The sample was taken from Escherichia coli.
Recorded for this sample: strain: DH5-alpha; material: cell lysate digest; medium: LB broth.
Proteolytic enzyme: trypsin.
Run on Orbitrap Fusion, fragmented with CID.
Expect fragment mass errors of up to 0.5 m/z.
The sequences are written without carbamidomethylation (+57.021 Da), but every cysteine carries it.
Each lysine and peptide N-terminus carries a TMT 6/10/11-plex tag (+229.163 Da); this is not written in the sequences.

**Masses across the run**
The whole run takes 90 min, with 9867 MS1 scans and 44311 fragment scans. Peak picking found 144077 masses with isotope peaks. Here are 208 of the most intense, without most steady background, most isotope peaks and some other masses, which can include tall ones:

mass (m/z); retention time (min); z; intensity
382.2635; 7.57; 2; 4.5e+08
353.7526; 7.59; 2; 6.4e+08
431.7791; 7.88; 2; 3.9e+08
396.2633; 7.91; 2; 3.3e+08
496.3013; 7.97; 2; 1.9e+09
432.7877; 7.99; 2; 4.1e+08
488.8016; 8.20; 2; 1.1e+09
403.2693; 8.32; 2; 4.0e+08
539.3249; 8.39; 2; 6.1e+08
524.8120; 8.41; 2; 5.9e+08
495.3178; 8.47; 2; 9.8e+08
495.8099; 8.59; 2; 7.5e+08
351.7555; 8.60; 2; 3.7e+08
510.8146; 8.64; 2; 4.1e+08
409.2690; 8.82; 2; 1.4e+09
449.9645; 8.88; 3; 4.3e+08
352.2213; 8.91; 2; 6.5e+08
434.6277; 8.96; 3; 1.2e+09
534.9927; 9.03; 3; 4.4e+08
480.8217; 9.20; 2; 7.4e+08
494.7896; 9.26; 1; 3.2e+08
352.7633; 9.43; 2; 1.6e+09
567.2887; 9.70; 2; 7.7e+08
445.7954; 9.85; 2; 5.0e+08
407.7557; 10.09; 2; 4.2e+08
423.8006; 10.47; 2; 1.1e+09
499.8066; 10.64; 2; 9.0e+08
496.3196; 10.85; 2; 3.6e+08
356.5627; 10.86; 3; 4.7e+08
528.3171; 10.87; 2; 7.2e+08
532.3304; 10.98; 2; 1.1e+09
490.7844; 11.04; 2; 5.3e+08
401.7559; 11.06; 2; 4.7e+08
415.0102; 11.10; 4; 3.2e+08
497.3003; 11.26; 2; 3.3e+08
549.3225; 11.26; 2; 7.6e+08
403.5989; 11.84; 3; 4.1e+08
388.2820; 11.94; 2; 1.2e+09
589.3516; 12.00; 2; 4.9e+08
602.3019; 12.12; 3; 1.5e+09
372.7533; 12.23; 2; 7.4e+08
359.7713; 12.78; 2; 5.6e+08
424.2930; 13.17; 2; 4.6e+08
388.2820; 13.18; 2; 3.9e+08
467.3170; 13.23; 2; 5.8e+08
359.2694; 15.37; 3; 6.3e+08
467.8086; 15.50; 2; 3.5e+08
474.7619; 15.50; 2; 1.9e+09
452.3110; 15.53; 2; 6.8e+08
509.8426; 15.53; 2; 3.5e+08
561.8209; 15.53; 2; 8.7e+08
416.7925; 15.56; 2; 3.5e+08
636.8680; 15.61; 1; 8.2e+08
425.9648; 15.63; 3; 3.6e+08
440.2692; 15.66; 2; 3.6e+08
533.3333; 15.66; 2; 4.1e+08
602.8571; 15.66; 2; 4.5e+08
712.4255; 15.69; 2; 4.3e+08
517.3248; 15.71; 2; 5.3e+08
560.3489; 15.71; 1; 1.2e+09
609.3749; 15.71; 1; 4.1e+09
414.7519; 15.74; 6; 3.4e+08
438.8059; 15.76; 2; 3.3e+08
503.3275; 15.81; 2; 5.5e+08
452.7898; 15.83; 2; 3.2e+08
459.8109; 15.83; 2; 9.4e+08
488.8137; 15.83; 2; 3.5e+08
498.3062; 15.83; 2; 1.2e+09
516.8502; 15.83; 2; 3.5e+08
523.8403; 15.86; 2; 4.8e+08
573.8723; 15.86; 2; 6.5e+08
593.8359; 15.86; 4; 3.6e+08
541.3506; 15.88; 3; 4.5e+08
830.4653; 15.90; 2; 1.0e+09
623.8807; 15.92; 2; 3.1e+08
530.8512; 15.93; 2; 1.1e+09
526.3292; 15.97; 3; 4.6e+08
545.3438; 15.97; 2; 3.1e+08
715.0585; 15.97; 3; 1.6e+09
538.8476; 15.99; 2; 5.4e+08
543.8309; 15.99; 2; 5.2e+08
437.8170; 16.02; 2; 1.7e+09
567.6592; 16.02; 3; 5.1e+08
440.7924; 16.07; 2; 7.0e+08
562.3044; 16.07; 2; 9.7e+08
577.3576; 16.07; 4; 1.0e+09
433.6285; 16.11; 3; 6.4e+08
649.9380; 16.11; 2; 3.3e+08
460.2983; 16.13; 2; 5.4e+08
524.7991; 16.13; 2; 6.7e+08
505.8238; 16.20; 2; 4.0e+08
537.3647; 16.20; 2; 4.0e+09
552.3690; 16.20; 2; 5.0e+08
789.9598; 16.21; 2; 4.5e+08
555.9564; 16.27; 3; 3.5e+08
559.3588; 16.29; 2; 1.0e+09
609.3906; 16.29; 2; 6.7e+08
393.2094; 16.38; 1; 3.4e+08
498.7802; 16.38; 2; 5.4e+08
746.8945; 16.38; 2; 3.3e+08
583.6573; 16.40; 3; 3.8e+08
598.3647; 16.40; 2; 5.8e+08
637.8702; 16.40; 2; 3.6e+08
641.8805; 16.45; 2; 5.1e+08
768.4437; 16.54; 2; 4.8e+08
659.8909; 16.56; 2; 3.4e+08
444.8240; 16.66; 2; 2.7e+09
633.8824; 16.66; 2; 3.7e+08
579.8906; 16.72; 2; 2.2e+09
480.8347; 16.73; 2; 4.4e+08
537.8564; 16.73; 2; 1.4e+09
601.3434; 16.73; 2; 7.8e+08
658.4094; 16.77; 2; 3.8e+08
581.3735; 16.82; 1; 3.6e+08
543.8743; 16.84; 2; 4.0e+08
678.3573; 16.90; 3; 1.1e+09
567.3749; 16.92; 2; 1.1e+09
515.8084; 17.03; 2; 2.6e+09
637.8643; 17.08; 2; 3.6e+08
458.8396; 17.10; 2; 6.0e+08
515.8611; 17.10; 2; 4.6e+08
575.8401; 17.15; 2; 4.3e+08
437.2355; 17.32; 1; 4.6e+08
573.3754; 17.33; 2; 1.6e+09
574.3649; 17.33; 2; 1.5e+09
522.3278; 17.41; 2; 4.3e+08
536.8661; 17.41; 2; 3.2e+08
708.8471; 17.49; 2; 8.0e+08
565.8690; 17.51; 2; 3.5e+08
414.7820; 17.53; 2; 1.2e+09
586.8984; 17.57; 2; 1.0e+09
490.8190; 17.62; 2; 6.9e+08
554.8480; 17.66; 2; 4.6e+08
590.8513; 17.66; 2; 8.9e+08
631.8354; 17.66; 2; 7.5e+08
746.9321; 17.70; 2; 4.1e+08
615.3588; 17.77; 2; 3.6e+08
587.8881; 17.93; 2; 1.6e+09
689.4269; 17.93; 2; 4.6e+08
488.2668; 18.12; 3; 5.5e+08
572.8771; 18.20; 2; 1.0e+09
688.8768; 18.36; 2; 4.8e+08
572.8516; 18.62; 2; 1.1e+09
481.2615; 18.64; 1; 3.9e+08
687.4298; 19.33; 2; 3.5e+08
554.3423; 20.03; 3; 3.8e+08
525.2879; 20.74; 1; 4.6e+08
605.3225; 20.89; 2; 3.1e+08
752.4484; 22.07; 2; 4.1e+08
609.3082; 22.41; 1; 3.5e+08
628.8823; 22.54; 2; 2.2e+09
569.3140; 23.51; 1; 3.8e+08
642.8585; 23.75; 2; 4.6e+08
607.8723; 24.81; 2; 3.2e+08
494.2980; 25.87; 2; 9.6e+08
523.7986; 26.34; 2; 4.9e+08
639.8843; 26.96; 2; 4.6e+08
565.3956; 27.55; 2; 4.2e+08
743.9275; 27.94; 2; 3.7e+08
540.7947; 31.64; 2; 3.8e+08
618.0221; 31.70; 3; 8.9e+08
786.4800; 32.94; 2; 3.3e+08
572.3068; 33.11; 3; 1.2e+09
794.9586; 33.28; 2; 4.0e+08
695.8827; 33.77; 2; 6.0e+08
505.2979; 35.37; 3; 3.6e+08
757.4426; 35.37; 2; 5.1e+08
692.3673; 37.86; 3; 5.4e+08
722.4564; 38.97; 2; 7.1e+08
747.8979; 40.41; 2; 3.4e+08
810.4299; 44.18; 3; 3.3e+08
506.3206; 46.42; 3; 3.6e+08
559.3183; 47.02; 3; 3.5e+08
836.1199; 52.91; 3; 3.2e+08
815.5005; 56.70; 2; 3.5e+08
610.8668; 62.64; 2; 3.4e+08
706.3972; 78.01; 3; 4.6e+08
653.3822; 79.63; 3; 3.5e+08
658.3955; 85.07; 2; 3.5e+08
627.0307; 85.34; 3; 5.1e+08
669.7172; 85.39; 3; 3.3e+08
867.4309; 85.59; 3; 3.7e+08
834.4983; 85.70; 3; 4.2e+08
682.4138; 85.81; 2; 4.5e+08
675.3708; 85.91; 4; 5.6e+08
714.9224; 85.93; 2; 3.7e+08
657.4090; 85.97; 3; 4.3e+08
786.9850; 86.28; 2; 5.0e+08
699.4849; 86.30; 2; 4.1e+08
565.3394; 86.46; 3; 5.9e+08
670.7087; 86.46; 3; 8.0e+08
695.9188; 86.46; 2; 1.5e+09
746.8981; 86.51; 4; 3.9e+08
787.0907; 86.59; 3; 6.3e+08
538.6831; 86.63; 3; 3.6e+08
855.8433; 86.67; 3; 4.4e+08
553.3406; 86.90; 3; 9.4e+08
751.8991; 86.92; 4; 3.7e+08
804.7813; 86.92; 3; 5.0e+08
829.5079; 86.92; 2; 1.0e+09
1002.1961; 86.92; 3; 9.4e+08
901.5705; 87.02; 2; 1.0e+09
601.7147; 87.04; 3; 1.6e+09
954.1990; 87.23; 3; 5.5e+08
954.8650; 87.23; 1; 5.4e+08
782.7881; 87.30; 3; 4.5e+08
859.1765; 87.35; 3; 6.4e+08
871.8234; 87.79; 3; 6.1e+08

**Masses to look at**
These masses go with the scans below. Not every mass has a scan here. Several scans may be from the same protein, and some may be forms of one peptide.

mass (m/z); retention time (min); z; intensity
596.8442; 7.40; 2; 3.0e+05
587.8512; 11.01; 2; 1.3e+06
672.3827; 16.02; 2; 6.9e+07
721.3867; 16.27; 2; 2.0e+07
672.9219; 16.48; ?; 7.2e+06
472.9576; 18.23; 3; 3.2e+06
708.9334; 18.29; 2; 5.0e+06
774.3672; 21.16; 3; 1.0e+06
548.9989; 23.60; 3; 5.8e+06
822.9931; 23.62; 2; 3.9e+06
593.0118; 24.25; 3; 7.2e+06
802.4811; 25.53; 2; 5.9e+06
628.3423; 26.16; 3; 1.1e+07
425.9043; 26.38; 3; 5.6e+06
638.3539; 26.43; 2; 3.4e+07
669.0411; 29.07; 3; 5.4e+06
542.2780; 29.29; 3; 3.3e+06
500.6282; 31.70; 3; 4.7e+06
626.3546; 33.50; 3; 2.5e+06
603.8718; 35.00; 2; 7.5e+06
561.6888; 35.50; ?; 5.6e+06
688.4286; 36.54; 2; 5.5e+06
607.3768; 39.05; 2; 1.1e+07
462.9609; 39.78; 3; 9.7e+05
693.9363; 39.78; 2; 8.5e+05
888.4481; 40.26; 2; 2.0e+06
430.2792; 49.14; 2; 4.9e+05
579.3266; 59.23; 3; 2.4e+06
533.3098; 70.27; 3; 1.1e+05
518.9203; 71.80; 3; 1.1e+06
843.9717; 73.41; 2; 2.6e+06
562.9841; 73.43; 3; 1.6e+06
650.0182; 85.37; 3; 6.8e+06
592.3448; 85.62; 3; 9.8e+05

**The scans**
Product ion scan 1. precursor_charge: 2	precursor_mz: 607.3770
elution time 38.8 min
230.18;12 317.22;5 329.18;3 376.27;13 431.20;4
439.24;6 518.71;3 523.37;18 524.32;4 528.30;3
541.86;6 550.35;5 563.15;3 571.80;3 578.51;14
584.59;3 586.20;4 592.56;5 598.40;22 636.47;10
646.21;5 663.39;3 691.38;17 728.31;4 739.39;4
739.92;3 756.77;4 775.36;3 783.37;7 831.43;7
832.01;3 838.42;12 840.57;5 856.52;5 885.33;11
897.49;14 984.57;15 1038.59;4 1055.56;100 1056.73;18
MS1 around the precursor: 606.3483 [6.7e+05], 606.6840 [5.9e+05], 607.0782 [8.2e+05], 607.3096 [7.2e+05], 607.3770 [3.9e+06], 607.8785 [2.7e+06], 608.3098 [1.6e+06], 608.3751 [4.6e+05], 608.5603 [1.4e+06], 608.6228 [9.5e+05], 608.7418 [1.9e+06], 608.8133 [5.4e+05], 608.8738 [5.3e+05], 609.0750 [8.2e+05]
First choice: SGGFLFK (confidence 99%)
Explained peaks: {"b1": 317.22, "y1": 376.27, "b3": 431.20, "y2": 523.37, "y2+i": 524.32, "a4": 550.35, "b4": 578.51, "p-H2O(2+)": 598.40, "y3": 636.47, "a5": 663.39, "b5": 691.38, "y4": 783.37, "b6": 838.42, "y5": 840.57, "y6": 897.49}

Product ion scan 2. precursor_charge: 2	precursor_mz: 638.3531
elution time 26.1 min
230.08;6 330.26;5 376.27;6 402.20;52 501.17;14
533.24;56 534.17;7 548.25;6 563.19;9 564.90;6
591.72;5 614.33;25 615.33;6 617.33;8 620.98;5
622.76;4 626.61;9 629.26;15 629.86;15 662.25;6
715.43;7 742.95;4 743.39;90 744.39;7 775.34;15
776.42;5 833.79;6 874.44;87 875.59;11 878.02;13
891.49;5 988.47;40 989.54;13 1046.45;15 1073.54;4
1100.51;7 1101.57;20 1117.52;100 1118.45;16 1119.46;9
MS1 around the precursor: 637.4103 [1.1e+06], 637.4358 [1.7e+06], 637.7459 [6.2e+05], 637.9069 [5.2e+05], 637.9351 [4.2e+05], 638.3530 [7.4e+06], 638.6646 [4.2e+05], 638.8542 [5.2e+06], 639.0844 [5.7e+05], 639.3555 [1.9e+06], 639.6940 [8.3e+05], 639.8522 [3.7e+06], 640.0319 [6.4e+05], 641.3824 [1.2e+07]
First choice: GDVLEMNIR (confidence 99%)
Explained peaks: {"y3 or b2": 402.20, "b3": 501.17, "y4": 533.24, "y4+i": 534.17, "b4": 614.33, "b4+i": 615.33, "p-H2O(2+)": 629.26, "y5": 662.25, "a5": 715.43, "b5": 743.39, "b5+i": 744.39, "y6": 775.34, "y6+i": 776.42, "y7": 874.44, "y7+i": 875.59, "b7": 988.47, "a8": 1073.54, "b8": 1101.57}

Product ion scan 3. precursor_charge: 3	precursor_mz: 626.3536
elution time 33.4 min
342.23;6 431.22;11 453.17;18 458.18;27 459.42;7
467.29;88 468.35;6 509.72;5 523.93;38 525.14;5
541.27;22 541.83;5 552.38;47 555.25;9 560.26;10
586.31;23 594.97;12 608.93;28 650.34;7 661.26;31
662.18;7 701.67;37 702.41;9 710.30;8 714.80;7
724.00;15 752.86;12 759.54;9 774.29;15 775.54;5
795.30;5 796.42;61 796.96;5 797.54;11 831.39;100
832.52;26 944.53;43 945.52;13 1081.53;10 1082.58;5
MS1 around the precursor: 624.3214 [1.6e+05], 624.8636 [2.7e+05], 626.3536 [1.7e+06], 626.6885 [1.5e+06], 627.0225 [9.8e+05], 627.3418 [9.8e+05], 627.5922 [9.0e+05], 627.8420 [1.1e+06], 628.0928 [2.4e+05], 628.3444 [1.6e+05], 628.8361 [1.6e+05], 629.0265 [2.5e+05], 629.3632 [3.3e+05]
First choice: IDQPLHLGITEAGGAR (confidence 99%)
Explained peaks: {"y5": 431.22, "b2": 458.18, "b6(2+)": 467.29, "b7(2+)": 523.93, "y11(2+)": 541.27, "b8(2+)": 552.38, "y6": 560.26, "b3": 586.31, "b9(2+)": 608.93, "b10-H2O(2+)": 650.34, "y7": 661.26, "y7+i": 662.18, "y14(2+)": 710.30, "b11-H2O(2+)": 714.80, "b11(2+)": 724.00, "b12(2+)": 759.54, "y8": 774.29, "b5": 796.42, "y9": 831.39, "y9+i": 832.52, "y10": 944.53, "y10+i": 945.52, "y11": 1081.53, "y11+i": 1082.58}

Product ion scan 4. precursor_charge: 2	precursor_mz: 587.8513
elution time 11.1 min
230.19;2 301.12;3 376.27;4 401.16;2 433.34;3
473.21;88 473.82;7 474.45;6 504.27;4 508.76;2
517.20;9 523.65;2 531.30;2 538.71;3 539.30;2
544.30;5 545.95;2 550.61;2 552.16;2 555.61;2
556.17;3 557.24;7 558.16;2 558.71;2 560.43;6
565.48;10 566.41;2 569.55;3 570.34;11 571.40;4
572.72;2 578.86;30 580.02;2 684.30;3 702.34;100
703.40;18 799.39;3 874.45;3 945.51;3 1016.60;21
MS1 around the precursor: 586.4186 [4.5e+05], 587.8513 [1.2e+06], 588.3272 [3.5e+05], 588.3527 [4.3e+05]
First choice: AGDPTAGK (confidence 99%)
Explained peaks: {"b1": 301.12, "y1": 376.27, "y2": 433.34, "b3": 473.21, "y3": 504.27, "b4": 570.34, "b4+i": 571.40, "p-H2O(2+)": 578.86, "y5-H2O": 684.30, "y5": 702.34, "y5+i": 703.40, "y7": 874.45}

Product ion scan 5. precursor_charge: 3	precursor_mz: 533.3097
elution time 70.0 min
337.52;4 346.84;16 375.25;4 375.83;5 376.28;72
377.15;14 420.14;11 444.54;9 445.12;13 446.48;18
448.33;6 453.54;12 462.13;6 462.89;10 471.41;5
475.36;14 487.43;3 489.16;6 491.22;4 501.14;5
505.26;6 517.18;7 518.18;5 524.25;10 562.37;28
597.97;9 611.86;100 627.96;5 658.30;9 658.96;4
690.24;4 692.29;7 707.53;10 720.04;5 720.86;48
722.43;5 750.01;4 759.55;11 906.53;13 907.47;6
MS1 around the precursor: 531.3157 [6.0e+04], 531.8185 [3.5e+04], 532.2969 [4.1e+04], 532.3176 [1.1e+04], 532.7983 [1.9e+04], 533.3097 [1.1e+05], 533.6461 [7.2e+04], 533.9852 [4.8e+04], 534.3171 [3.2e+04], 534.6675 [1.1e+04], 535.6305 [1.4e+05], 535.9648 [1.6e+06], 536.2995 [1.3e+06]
First choice: DLSITFCGVK (confidence 99%)
Explained peaks: {"y4(2+)": 346.84, "y1": 376.28, "y1+i": 377.15, "y5(2+)": 420.14, "y2": 475.36, "b9(2+)": 611.86, "b4": 658.30, "y4": 692.29, "b5": 759.55, "b6": 906.53, "b6+i": 907.47}

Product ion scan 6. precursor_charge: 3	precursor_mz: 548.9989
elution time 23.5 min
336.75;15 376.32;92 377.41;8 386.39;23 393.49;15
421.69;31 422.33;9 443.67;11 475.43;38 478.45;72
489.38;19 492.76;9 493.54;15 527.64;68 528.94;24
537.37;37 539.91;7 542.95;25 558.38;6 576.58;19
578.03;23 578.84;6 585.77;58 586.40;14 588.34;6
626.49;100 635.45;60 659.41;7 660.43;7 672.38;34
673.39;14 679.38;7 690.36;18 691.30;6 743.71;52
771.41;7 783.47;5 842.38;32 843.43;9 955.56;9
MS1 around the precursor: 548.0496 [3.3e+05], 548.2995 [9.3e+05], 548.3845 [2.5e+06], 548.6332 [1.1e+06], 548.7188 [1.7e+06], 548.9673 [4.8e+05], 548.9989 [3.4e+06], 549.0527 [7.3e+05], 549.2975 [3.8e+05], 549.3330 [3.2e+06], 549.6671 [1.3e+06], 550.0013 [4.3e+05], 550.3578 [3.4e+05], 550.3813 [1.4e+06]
First choice: GGADGIAAINTVK (confidence 99%)
Explained peaks: {"y1": 376.32, "b7(2+)": 386.39, "b8(2+)": 421.69, "y2": 475.43, "b9(2+)": 478.45, "y3": 576.58, "b11(2+)": 585.77, "b12-H2O(2+)": 626.49, "b12(2+)": 635.45, "y4": 690.36, "y4+i": 691.30, "b7": 771.41, "b8": 842.38, "b8+i": 843.43, "b9": 955.56}

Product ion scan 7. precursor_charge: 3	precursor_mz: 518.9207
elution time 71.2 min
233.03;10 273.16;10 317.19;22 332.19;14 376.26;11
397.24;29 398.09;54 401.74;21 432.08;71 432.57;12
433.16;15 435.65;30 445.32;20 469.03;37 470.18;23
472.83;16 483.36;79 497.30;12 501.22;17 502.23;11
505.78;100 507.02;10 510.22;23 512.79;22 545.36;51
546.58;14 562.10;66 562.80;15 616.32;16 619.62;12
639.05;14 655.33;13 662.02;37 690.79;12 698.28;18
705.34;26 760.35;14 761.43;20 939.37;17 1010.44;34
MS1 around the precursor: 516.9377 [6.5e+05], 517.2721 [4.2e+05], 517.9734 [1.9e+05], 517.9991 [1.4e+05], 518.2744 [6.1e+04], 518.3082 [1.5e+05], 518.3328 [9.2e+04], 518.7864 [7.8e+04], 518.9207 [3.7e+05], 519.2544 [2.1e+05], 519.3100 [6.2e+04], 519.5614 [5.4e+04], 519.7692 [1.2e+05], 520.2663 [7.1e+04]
First choice: none found

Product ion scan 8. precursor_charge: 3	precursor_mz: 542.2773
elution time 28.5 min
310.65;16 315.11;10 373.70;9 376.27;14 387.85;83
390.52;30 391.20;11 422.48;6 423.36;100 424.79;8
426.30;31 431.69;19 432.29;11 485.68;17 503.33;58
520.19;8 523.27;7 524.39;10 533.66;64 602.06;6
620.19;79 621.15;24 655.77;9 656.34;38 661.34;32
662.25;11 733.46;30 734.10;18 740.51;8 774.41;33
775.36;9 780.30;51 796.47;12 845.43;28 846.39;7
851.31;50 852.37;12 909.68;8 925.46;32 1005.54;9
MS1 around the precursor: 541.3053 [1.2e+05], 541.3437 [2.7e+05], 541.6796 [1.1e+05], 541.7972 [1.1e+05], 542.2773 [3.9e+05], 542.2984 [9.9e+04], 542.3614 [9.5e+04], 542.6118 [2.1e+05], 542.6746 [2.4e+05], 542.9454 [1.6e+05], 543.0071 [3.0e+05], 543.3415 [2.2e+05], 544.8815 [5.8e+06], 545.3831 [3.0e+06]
First choice: GINFIACPTCSR (confidence 99%)
Explained peaks: {"y5(2+)": 310.65, "b5(2+)": 387.85, "y6(2+)": 390.52, "b6(2+)": 423.36, "y7(2+)": 426.30, "b7(2+)": 503.33, "y4": 523.27, "y5": 620.19, "y5+i": 621.15, "b4": 661.34, "b4+i": 662.25, "b5": 774.41, "b5+i": 775.36, "y6": 780.30, "b6": 845.43, "b6+i": 846.39, "y7": 851.31, "y7+i": 852.37, "b7": 1005.54}

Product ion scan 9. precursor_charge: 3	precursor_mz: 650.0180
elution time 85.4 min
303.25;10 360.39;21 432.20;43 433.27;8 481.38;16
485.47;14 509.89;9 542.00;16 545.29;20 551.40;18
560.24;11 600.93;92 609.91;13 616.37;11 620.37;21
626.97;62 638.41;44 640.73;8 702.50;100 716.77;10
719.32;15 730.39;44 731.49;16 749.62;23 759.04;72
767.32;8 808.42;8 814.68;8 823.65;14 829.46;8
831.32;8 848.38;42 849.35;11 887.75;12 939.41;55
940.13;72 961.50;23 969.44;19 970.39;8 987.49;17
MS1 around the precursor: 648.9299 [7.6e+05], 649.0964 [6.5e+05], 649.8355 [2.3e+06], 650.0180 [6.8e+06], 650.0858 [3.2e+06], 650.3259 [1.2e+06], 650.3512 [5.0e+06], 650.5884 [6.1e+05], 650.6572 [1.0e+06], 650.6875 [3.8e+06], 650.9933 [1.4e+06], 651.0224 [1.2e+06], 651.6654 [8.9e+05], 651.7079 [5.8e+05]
First choice: QEFDVIGTVNALEQR (confidence 99%)
Explained peaks: {"y2": 303.25, "y3": 432.20, "y3+i": 433.27, "b6(2+)": 481.38, "b7(2+)": 509.89, "y4": 545.29, "b8(2+)": 560.24, "b9(2+)": 609.91, "y5": 616.37, "b11(2+)": 702.50, "y6": 730.39, "b12(2+)": 759.04, "b13(2+)": 823.65, "y7": 829.46, "b5-NH3": 831.32, "b5": 848.38, "b5+i": 849.35, "b14(2+)": 887.75, "b6": 961.50, "y9": 987.49}

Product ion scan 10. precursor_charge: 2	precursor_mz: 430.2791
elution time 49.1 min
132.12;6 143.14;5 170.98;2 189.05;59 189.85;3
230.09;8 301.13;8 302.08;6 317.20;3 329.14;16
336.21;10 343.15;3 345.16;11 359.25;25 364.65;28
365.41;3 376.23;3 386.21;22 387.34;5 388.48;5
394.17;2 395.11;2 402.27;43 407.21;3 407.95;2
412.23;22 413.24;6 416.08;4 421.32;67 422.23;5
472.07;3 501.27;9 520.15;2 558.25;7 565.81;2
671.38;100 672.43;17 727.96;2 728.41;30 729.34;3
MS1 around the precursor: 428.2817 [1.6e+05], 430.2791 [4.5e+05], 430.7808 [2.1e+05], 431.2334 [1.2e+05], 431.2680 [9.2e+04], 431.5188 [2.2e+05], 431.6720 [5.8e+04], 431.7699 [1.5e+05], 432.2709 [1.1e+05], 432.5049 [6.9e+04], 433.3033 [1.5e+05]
First choice: SAIGLGL (confidence 99%)
Explained peaks: {"y1": 132.12, "y2-H2O": 170.98, "y2": 189.05, "b1": 317.20, "y4": 359.25, "p-H2O(2+)": 421.32, "b3": 501.27, "b4": 558.25, "b5": 671.38, "b5+i": 672.43, "b6": 728.41, "b6+i": 729.34}

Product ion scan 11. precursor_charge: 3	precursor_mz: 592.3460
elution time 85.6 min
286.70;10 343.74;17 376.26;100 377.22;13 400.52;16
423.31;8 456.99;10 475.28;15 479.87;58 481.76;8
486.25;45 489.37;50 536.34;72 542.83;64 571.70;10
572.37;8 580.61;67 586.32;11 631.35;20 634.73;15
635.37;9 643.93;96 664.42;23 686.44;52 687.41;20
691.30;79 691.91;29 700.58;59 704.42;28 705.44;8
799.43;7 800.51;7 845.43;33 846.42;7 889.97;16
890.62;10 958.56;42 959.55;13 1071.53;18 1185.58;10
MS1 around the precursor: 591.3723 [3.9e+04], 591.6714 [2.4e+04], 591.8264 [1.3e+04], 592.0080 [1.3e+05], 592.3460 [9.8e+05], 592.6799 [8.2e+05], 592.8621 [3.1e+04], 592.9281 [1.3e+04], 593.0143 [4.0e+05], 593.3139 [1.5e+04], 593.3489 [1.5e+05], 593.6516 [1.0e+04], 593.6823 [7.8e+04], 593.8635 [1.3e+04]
First choice: WDEGQLLNTLK (confidence 99%)
Explained peaks: {"y1": 376.26, "y1+i": 377.22, "b5(2+)": 423.31, "y6-H2O(2+)": 456.99, "b6(2+)": 479.87, "y2": 489.37, "b7(2+)": 536.34, "y3-H2O": 572.37, "p-H2O(3+)": 586.32, "b9-H2O(2+)": 634.73, "b9(2+)": 643.93, "y4-H2O": 686.44, "b10-H2O(2+)": 691.30, "b10(2+)": 700.58, "y4": 704.42, "y4+i": 705.44, "y5-H2O": 799.43, "b5": 845.43, "b5+i": 846.42, "b6": 958.56, "b6+i": 959.55, "b7": 1071.53, "b8": 1185.58}

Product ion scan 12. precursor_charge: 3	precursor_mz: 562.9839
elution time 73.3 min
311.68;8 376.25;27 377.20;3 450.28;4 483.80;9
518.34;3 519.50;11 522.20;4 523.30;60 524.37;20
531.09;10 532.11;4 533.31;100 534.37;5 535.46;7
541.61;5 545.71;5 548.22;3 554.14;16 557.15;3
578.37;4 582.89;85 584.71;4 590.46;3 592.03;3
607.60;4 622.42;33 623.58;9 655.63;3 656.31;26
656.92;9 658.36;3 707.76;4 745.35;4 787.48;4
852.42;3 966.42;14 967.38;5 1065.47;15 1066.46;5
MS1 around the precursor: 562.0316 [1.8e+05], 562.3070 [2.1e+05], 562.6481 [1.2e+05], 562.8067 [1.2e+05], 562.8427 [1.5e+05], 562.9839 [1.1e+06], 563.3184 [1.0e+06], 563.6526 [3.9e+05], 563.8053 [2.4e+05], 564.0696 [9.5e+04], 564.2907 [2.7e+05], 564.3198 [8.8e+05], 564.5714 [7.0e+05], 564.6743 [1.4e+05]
First choice: YDTGWGGVVFK (confidence 99%)
Explained peaks: {"y3(2+)": 311.68, "y1": 376.25, "y1+i": 377.20, "b7(2+)": 483.80, "y2": 523.30, "y2+i": 524.37, "b8(2+)": 533.31, "b9(2+)": 582.89, "y9(2+)": 590.46, "y3": 622.42, "y3+i": 623.58, "b10(2+)": 656.31, "b5": 852.42, "b7": 966.42, "b7+i": 967.38, "b8": 1065.47, "b8+i": 1066.46}

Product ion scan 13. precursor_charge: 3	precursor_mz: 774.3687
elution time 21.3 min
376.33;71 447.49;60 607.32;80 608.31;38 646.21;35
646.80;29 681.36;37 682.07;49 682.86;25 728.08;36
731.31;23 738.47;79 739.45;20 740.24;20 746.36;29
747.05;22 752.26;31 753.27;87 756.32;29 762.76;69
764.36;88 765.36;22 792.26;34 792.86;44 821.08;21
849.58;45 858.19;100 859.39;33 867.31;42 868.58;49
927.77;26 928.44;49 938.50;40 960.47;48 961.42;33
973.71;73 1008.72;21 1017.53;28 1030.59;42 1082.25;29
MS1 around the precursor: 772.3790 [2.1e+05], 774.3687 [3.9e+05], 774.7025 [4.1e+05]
First choice: CLSSSPVGNCYEMCAK (confidence 99%)
Explained peaks: {"y1": 376.33, "y2": 447.49, "y3": 607.32, "y3+i": 608.31, "b10(2+)": 646.21, "y9(2+)": 681.36, "b11(2+)": 728.08, "y10(2+)": 731.31, "y4": 738.47, "y4+i": 739.45, "b5-H2O": 746.36, "b5": 764.36, "b5+i": 765.36, "b12(2+)": 792.26, "b13(2+)": 858.19, "y5": 867.31, "b7": 960.47, "b7+i": 961.42, "b15(2+)": 973.71, "b8": 1017.53, "y6": 1030.59}

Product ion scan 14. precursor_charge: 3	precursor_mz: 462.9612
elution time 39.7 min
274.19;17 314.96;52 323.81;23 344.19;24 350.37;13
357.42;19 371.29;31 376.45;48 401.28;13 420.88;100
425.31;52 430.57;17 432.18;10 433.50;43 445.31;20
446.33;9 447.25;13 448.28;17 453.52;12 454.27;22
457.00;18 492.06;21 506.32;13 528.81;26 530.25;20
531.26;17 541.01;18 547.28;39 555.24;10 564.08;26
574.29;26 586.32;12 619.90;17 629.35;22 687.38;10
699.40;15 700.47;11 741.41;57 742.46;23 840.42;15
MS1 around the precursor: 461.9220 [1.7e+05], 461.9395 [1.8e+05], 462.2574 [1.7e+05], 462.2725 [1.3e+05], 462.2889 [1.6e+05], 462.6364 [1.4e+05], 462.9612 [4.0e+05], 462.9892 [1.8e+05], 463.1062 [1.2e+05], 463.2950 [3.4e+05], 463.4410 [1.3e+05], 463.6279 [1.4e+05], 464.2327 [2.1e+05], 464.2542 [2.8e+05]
First choice: IGMPIVNGK (confidence 99%)
Explained peaks: {"b4(2+)": 314.96, "y4(2+)": 323.81, "b5(2+)": 371.29, "y1": 376.45, "b6(2+)": 420.88, "y2": 433.50, "b8(2+)": 506.32, "y3": 547.28, "b5": 741.41, "b5+i": 742.46, "b6": 840.42}

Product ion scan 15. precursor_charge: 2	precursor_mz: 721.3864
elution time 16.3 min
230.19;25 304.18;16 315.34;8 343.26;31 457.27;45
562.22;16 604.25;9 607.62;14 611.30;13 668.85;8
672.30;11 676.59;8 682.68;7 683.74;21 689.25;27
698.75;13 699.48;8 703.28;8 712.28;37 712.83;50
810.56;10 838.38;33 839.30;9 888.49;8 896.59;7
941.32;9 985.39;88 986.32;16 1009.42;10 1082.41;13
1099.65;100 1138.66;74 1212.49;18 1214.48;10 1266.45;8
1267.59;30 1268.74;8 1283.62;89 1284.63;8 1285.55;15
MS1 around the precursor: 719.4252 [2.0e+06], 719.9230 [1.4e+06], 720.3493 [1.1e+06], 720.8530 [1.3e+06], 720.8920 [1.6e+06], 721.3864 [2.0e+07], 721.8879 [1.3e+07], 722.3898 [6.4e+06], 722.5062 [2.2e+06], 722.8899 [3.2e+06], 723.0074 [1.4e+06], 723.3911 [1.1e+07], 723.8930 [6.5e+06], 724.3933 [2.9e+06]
First choice: INPGNIGNEER (confidence 99%)
Explained peaks: {"y2": 304.18, "a1": 315.34, "b1": 343.26, "b2": 457.27, "y5": 604.25, "b4": 611.30, "p-H2O(2+)": 712.28, "a6": 810.56, "b6": 838.38, "b6+i": 839.30, "y8": 888.49, "y9": 985.39, "y9+i": 986.32, "b8": 1009.42, "y10-NH3": 1082.41, "y10": 1099.65, "b9": 1138.66, "b10": 1267.59, "b10+i": 1268.74}

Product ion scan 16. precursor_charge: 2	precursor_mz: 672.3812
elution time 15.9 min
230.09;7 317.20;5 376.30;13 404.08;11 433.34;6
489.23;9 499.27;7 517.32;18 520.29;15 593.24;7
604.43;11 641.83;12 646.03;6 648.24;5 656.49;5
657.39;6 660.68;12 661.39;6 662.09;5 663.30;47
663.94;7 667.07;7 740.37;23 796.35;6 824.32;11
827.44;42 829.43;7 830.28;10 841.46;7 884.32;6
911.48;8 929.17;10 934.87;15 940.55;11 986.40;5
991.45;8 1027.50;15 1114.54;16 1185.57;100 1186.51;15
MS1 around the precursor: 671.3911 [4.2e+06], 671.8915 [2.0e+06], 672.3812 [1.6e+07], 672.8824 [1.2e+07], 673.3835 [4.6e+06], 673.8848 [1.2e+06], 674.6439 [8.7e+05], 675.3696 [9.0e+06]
First choice: SSISGYSGK (confidence 99%)
Explained peaks: {"b1": 317.20, "y1": 376.30, "b2": 404.08, "y2": 433.34, "a3": 489.23, "b3-H2O": 499.27, "b3": 517.32, "y3": 520.29, "b4": 604.43, "b5": 661.39, "p-H2O(2+)": 663.30, "y5": 740.37, "a6": 796.35, "b6": 824.32, "y6": 827.44, "b7": 911.48, "y7": 940.55, "y8": 1027.50}

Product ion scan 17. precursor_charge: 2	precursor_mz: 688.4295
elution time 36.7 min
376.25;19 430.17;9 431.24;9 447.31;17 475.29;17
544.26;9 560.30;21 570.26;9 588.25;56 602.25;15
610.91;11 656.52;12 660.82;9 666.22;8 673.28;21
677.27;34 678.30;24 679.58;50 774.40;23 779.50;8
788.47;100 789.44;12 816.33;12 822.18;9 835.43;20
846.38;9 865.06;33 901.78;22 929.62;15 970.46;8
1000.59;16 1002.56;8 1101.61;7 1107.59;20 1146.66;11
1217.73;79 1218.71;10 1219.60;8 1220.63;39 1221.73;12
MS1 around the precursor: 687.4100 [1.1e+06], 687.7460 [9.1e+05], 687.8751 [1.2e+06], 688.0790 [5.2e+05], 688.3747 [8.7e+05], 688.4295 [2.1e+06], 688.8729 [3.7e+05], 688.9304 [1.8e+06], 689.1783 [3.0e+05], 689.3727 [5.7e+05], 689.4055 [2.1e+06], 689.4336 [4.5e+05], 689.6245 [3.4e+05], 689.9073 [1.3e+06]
First choice: GSTLPMLAK (confidence 99%)
Explained peaks: {"y1": 376.25, "y2 or a3": 447.31, "b3": 475.29, "y3": 560.30, "b4-H2O": 570.26, "b4": 588.25, "p-H2O(2+)": 679.58, "y5": 788.47, "y5+i": 789.44, "b6": 816.33, "y6": 901.78, "b7": 929.62, "b8": 1000.59, "y7": 1002.56}

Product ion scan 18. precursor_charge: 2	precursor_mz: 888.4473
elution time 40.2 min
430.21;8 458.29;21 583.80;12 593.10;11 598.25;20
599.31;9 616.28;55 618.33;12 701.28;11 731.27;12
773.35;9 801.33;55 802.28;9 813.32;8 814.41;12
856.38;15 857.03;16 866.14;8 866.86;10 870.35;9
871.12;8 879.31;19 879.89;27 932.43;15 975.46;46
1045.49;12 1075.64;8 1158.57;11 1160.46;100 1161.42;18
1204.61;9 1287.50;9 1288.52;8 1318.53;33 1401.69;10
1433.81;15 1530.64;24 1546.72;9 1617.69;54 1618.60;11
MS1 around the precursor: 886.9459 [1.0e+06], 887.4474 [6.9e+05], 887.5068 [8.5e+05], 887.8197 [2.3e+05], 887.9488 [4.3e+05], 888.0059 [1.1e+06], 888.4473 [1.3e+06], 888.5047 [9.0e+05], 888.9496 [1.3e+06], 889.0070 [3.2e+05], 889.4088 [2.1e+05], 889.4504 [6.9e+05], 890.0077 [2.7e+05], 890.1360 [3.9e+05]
First choice: LDNNDMIDQLEAR (confidence 99%)
Explained peaks: {"a2": 430.21, "b2": 458.29, "y5-H2O": 598.25, "y5-H2O+i": 599.31, "y5": 616.28, "y6": 731.27, "a5": 773.35, "b5": 801.33, "b5+i": 802.28, "p-H2O(2+)": 879.31, "b6": 932.43, "y8": 975.46, "b7": 1045.49, "b8": 1160.46, "b8+i": 1161.42, "y10": 1204.61, "b9": 1288.52, "y11": 1318.53, "b10": 1401.69, "b11": 1530.64}

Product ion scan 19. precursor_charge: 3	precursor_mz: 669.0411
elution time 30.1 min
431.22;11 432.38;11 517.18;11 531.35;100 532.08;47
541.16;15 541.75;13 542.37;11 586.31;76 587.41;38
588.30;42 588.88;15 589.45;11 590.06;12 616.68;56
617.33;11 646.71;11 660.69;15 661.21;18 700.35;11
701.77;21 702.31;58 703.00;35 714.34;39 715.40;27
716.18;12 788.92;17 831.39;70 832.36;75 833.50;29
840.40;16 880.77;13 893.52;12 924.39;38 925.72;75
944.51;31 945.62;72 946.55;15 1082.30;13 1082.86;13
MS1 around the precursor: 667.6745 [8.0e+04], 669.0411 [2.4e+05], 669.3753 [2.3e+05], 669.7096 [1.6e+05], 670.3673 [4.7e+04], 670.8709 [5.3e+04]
Compared with scan 3, the neutral mass is about 128.06 Da heavier. The peaks in common include that scan's y5, y7, y9, y10 and y11(2+). Moved by the same mass, divided by the ion's charge: scan 3's b2 to 586.31 (b3 here), b3 to 714.34 (b4 here), b5 to 924.39 (b6 here), b6(2+) to 531.35 (b7(2+) here), b7(2+) to 588.30 (b8(2+) here).
First choice: QIDQPLHLGITEAGGAR (confidence 99%)
Explained peaks: {"y5": 431.22, "b7(2+)": 531.35, "y11(2+)": 541.16, "b3": 586.31, "b3+i": 587.41, "b8(2+)": 588.30, "y12-H2O(2+)": 588.88, "b9(2+)": 616.68, "y13(2+)": 646.71, "y7": 661.21, "b4": 714.34, "y9": 831.39, "b15(2+)": 880.77, "b6": 924.39, "y10": 944.51}

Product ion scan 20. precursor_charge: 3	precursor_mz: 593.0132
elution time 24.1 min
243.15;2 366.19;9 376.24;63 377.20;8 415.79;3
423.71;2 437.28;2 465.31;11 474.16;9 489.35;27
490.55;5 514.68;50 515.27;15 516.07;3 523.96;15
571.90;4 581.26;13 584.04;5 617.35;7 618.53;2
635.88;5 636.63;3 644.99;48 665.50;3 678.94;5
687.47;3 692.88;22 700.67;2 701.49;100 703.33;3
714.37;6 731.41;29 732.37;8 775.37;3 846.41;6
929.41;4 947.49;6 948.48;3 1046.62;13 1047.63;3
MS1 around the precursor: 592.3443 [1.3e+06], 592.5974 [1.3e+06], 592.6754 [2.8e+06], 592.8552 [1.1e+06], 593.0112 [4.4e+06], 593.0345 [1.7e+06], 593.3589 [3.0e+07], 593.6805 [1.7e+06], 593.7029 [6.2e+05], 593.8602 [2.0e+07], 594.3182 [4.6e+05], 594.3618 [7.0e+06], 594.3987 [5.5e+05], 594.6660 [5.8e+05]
First choice: TTDVEATVNQIK (confidence 99%)
Explained peaks: {"y4(2+)": 366.19, "y1": 376.24, "y1+i": 377.20, "y5(2+)": 415.79, "b6(2+)": 423.71, "b7-H2O(2+)": 465.31, "b7(2+)": 474.16, "y2": 489.35, "b8-H2O(2+)": 514.68, "b8(2+)": 523.96, "b9-H2O(2+)": 571.90, "b9(2+)": 581.26, "y3": 617.35, "y3+i": 618.53, "b10-H2O(2+)": 635.88, "b10(2+)": 644.99, "b11(2+)": 701.49, "y4-NH3": 714.37, "y4": 731.41, "y4+i": 732.37, "b5": 775.37, "b6": 846.41, "b7-H2O": 929.41, "b7": 947.49, "b7+i": 948.48, "b8": 1046.62, "b8+i": 1047.63}

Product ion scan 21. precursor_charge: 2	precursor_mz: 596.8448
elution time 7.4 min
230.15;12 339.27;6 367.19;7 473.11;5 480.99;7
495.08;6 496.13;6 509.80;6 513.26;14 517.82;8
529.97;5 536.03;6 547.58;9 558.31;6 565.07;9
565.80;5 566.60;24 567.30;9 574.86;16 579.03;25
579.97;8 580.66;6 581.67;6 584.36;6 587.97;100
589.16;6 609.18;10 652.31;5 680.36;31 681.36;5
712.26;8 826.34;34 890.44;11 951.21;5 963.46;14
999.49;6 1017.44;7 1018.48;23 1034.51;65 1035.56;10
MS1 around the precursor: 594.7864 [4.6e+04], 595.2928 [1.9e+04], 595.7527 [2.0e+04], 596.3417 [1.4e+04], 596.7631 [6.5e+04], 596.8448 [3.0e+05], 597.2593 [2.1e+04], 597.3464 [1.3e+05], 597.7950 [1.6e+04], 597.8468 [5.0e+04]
First choice: HNQAPIQR (confidence 99%)
Explained peaks: {"a1": 339.27, "b1": 367.19, "b7(2+)": 509.80, "y4": 513.26, "y5-NH3": 567.30, "y5": 584.36, "p-H2O(2+)": 587.97, "b3": 609.18, "a4": 652.31, "b4": 680.36, "b4+i": 681.36, "y6": 712.26, "y7": 826.34, "b6": 890.44, "b7": 1018.48}

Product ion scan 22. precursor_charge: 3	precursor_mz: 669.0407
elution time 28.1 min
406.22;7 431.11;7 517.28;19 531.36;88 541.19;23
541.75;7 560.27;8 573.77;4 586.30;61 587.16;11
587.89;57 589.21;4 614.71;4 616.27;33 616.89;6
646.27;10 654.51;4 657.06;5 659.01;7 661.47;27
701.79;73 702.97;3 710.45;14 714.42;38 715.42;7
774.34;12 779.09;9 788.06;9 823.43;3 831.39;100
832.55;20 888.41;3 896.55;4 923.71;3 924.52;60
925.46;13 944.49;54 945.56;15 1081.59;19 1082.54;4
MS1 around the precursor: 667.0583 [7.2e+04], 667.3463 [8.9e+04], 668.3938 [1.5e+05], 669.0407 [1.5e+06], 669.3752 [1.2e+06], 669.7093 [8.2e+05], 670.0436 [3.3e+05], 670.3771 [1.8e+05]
Same precursor as scan 19, but 2 min earlier. The peaks in common include scan 19's b7(2+), b8(2+), b9(2+), y7, y9, y10, y11(2+) and y13(2+).
First choice: QIDQPLHLGITEAGGAR (confidence 99%)
Explained peaks: {"b7(2+)": 531.36, "y11(2+)": 541.19, "y6": 560.27, "b3": 586.30, "b3+i": 587.16, "b8(2+)": 587.89, "b9(2+)": 616.27, "y13(2+)": 646.27, "y7": 661.47, "y14(2+)": 710.45, "b4": 714.42, "b4+i": 715.42, "y8": 774.34, "b12-H2O(2+)": 779.09, "b12(2+)": 788.06, "b13(2+)": 823.43, "y9": 831.39, "y9+i": 832.55, "a6": 896.55, "b6": 924.52, "b6+i": 925.46, "y10": 944.49, "y10+i": 945.56, "y11": 1081.59, "y11+i": 1082.54}

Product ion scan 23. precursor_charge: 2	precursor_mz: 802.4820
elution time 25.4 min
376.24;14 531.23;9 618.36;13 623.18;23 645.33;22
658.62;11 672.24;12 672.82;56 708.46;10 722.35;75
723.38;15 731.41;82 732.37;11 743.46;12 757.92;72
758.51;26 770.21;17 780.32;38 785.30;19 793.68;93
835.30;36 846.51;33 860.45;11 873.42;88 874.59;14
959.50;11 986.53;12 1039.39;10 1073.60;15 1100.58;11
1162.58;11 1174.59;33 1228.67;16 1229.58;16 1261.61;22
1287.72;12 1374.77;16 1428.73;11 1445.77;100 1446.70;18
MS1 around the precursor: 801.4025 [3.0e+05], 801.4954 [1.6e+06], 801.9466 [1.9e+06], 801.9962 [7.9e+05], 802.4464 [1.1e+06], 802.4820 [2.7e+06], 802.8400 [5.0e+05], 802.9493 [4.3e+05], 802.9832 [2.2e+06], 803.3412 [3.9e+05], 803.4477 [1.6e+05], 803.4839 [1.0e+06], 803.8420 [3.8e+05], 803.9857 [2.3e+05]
First choice: SITNIDLNQK (confidence 99%)
Explained peaks: {"y1": 376.24, "b3": 531.23, "y3": 618.36, "b4": 645.33, "y4": 731.41, "y4+i": 732.37, "b5": 758.51, "p-H2O(2+)": 793.68, "y5": 846.51, "b6": 873.42, "b6+i": 874.59, "y6": 959.50, "b7": 986.53, "y7": 1073.60, "b8": 1100.58, "y8": 1174.59, "b9": 1228.67, "b9+i": 1229.58, "y9": 1287.72}

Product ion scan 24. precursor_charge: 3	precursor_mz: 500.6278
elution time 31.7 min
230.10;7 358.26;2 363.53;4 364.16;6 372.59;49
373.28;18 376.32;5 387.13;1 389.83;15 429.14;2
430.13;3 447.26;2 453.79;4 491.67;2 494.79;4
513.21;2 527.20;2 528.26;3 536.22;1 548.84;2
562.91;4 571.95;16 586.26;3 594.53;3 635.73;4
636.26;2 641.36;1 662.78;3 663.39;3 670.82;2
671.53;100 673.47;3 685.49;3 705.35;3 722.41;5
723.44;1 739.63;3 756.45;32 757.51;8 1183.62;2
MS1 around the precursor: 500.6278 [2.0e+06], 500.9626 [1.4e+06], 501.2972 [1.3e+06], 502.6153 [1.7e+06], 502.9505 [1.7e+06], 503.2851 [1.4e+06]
First choice: QAVLDQFAK + a sodium ion in place of a proton (+21.982 Da) (site open) (confidence 40%)
Explained peaks: {"y1": 376.32, "b5(2+)": 389.83, "b6(2+)": 453.79, "p-H2O(3+)": 494.79, "b3": 528.26, "y8(2+)": 571.95, "y3": 594.53, "b4": 641.36, "y4-NH3": 705.35, "y4": 722.41, "y4+i": 723.44}

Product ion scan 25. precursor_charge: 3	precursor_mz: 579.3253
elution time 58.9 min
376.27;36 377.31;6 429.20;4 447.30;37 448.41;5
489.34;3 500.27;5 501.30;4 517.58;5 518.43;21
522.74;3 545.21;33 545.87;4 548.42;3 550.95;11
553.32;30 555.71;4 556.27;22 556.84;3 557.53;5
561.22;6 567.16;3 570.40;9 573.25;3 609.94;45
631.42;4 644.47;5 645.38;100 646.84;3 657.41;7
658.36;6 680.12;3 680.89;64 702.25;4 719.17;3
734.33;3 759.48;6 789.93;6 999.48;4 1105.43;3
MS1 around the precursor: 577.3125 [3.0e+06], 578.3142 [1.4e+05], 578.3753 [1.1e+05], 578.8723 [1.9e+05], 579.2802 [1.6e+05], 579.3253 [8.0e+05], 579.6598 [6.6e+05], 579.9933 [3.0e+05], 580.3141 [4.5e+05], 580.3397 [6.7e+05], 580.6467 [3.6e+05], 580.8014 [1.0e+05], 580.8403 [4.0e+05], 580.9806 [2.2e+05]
First choice: IGDMCEVALAAK (confidence 99%)
Explained peaks: {"y1": 376.27, "y1+i": 377.31, "y2": 447.30, "y2+i": 448.41, "y3": 518.43, "y8(2+)": 545.87, "b8(2+)": 553.32, "b9(2+)": 609.94, "y4": 631.42, "b10(2+)": 645.38, "b11(2+)": 680.89, "b8": 1105.43}

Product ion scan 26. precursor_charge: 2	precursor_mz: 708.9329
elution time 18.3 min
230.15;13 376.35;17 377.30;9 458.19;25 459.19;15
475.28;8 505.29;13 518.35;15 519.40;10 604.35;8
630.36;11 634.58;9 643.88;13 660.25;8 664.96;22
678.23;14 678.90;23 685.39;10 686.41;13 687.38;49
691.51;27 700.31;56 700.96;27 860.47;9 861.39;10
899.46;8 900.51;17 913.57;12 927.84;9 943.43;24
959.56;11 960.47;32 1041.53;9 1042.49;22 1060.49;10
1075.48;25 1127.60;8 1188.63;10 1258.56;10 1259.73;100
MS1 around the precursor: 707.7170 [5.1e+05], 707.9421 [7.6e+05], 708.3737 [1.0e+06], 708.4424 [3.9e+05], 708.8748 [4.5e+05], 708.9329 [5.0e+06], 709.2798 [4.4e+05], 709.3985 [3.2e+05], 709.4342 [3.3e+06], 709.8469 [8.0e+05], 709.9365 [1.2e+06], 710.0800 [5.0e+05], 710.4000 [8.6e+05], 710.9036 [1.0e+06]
First choice: IDVQQVEK (confidence 99%)
Explained peaks: {"y1": 376.35, "b2": 458.19, "y2": 505.29, "y3": 604.35, "b4": 685.39, "p-H2O(2+)": 700.31, "y5": 860.47, "y6": 959.56, "b7": 1041.53}

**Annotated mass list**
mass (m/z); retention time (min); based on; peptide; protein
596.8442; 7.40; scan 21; HNQAPIQR; ispG
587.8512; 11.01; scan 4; AGDPTAGK; ptsG
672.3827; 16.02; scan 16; SSISGYSGK; preA
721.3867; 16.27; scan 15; INPGNIGNEER; ispG
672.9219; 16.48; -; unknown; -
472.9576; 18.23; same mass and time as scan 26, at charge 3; IDVQQVEK; ispG
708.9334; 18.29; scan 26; IDVQQVEK; ispG
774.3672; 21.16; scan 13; CLSSSPVGNCYEMCAK; preA
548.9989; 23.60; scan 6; GGADGIAAINTVK; preA
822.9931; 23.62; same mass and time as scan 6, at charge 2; GGADGIAAINTVK; preA
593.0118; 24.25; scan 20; TTDVEATVNQIK; ispG
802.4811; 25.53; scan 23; SITNIDLNQK; preA
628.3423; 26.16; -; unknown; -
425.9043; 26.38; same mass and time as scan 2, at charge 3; GDVLEMNIR; ygiN
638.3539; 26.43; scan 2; GDVLEMNIR; ygiN
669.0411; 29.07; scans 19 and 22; QIDQPLHLGITEAGGAR; ispG
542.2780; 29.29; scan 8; GINFIACPTCSR; ispG
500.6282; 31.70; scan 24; QAVLDQFAK plus a sodium ion in place of a proton (+21.982 Da), site not determined (only a guess); ygiN, if the peptide is right
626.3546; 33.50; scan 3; IDQPLHLGITEAGGAR; ispG
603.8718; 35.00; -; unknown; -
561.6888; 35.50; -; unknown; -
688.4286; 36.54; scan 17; GSTLPMLAK; preA
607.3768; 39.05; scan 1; SGGFLFK; ptsG
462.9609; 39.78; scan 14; IGMPIVNGK; preA
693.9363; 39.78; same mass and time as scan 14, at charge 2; IGMPIVNGK; preA
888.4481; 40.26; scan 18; LDNNDMIDQLEAR; ispG
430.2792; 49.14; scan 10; SAIGLGL; ispG
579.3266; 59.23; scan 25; IGDMCEVALAAK; preA
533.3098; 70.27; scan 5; DLSITFCGVK; preA
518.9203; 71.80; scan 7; unknown; -
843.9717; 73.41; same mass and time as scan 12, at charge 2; YDTGWGGVVFK; preA
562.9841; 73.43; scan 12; YDTGWGGVVFK; preA
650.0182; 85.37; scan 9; QEFDVIGTVNALEQR; ispG
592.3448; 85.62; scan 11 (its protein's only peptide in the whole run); WDEGQLLNTLK; lnt (rests on one peptide)

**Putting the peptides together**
- Scans 1 and 4: 2 peptides of PTS system glucose-specific EIICB component (ptsG, P69788). These scans cover residues 242-249 and 251-257 of its 477 residues.
- Scans 3, 8, 9, 10, 15, 18, 19, 20, 21, 22 and 26: 10 peptides of 4-hydroxy-3-methylbut-2-en-1-yl diphosphate synthase (flavodoxin) (ispG, P62622). These scans cover residues 2-9, 38-49, 107-117, 198-214, 220-226, 264-290, 339-351 and 365-372 of its 372 residues.
- Scans 5, 6, 12, 13, 14, 16, 17, 23 and 25: 9 peptides of NAD-dependent dihydropyrimidine dehydrogenase subunit PreA (preA, Q8X643). These scans cover residues 5-14, 20-35, 37-47, 166-174, 179-190 and 192-232 of its 411 residues.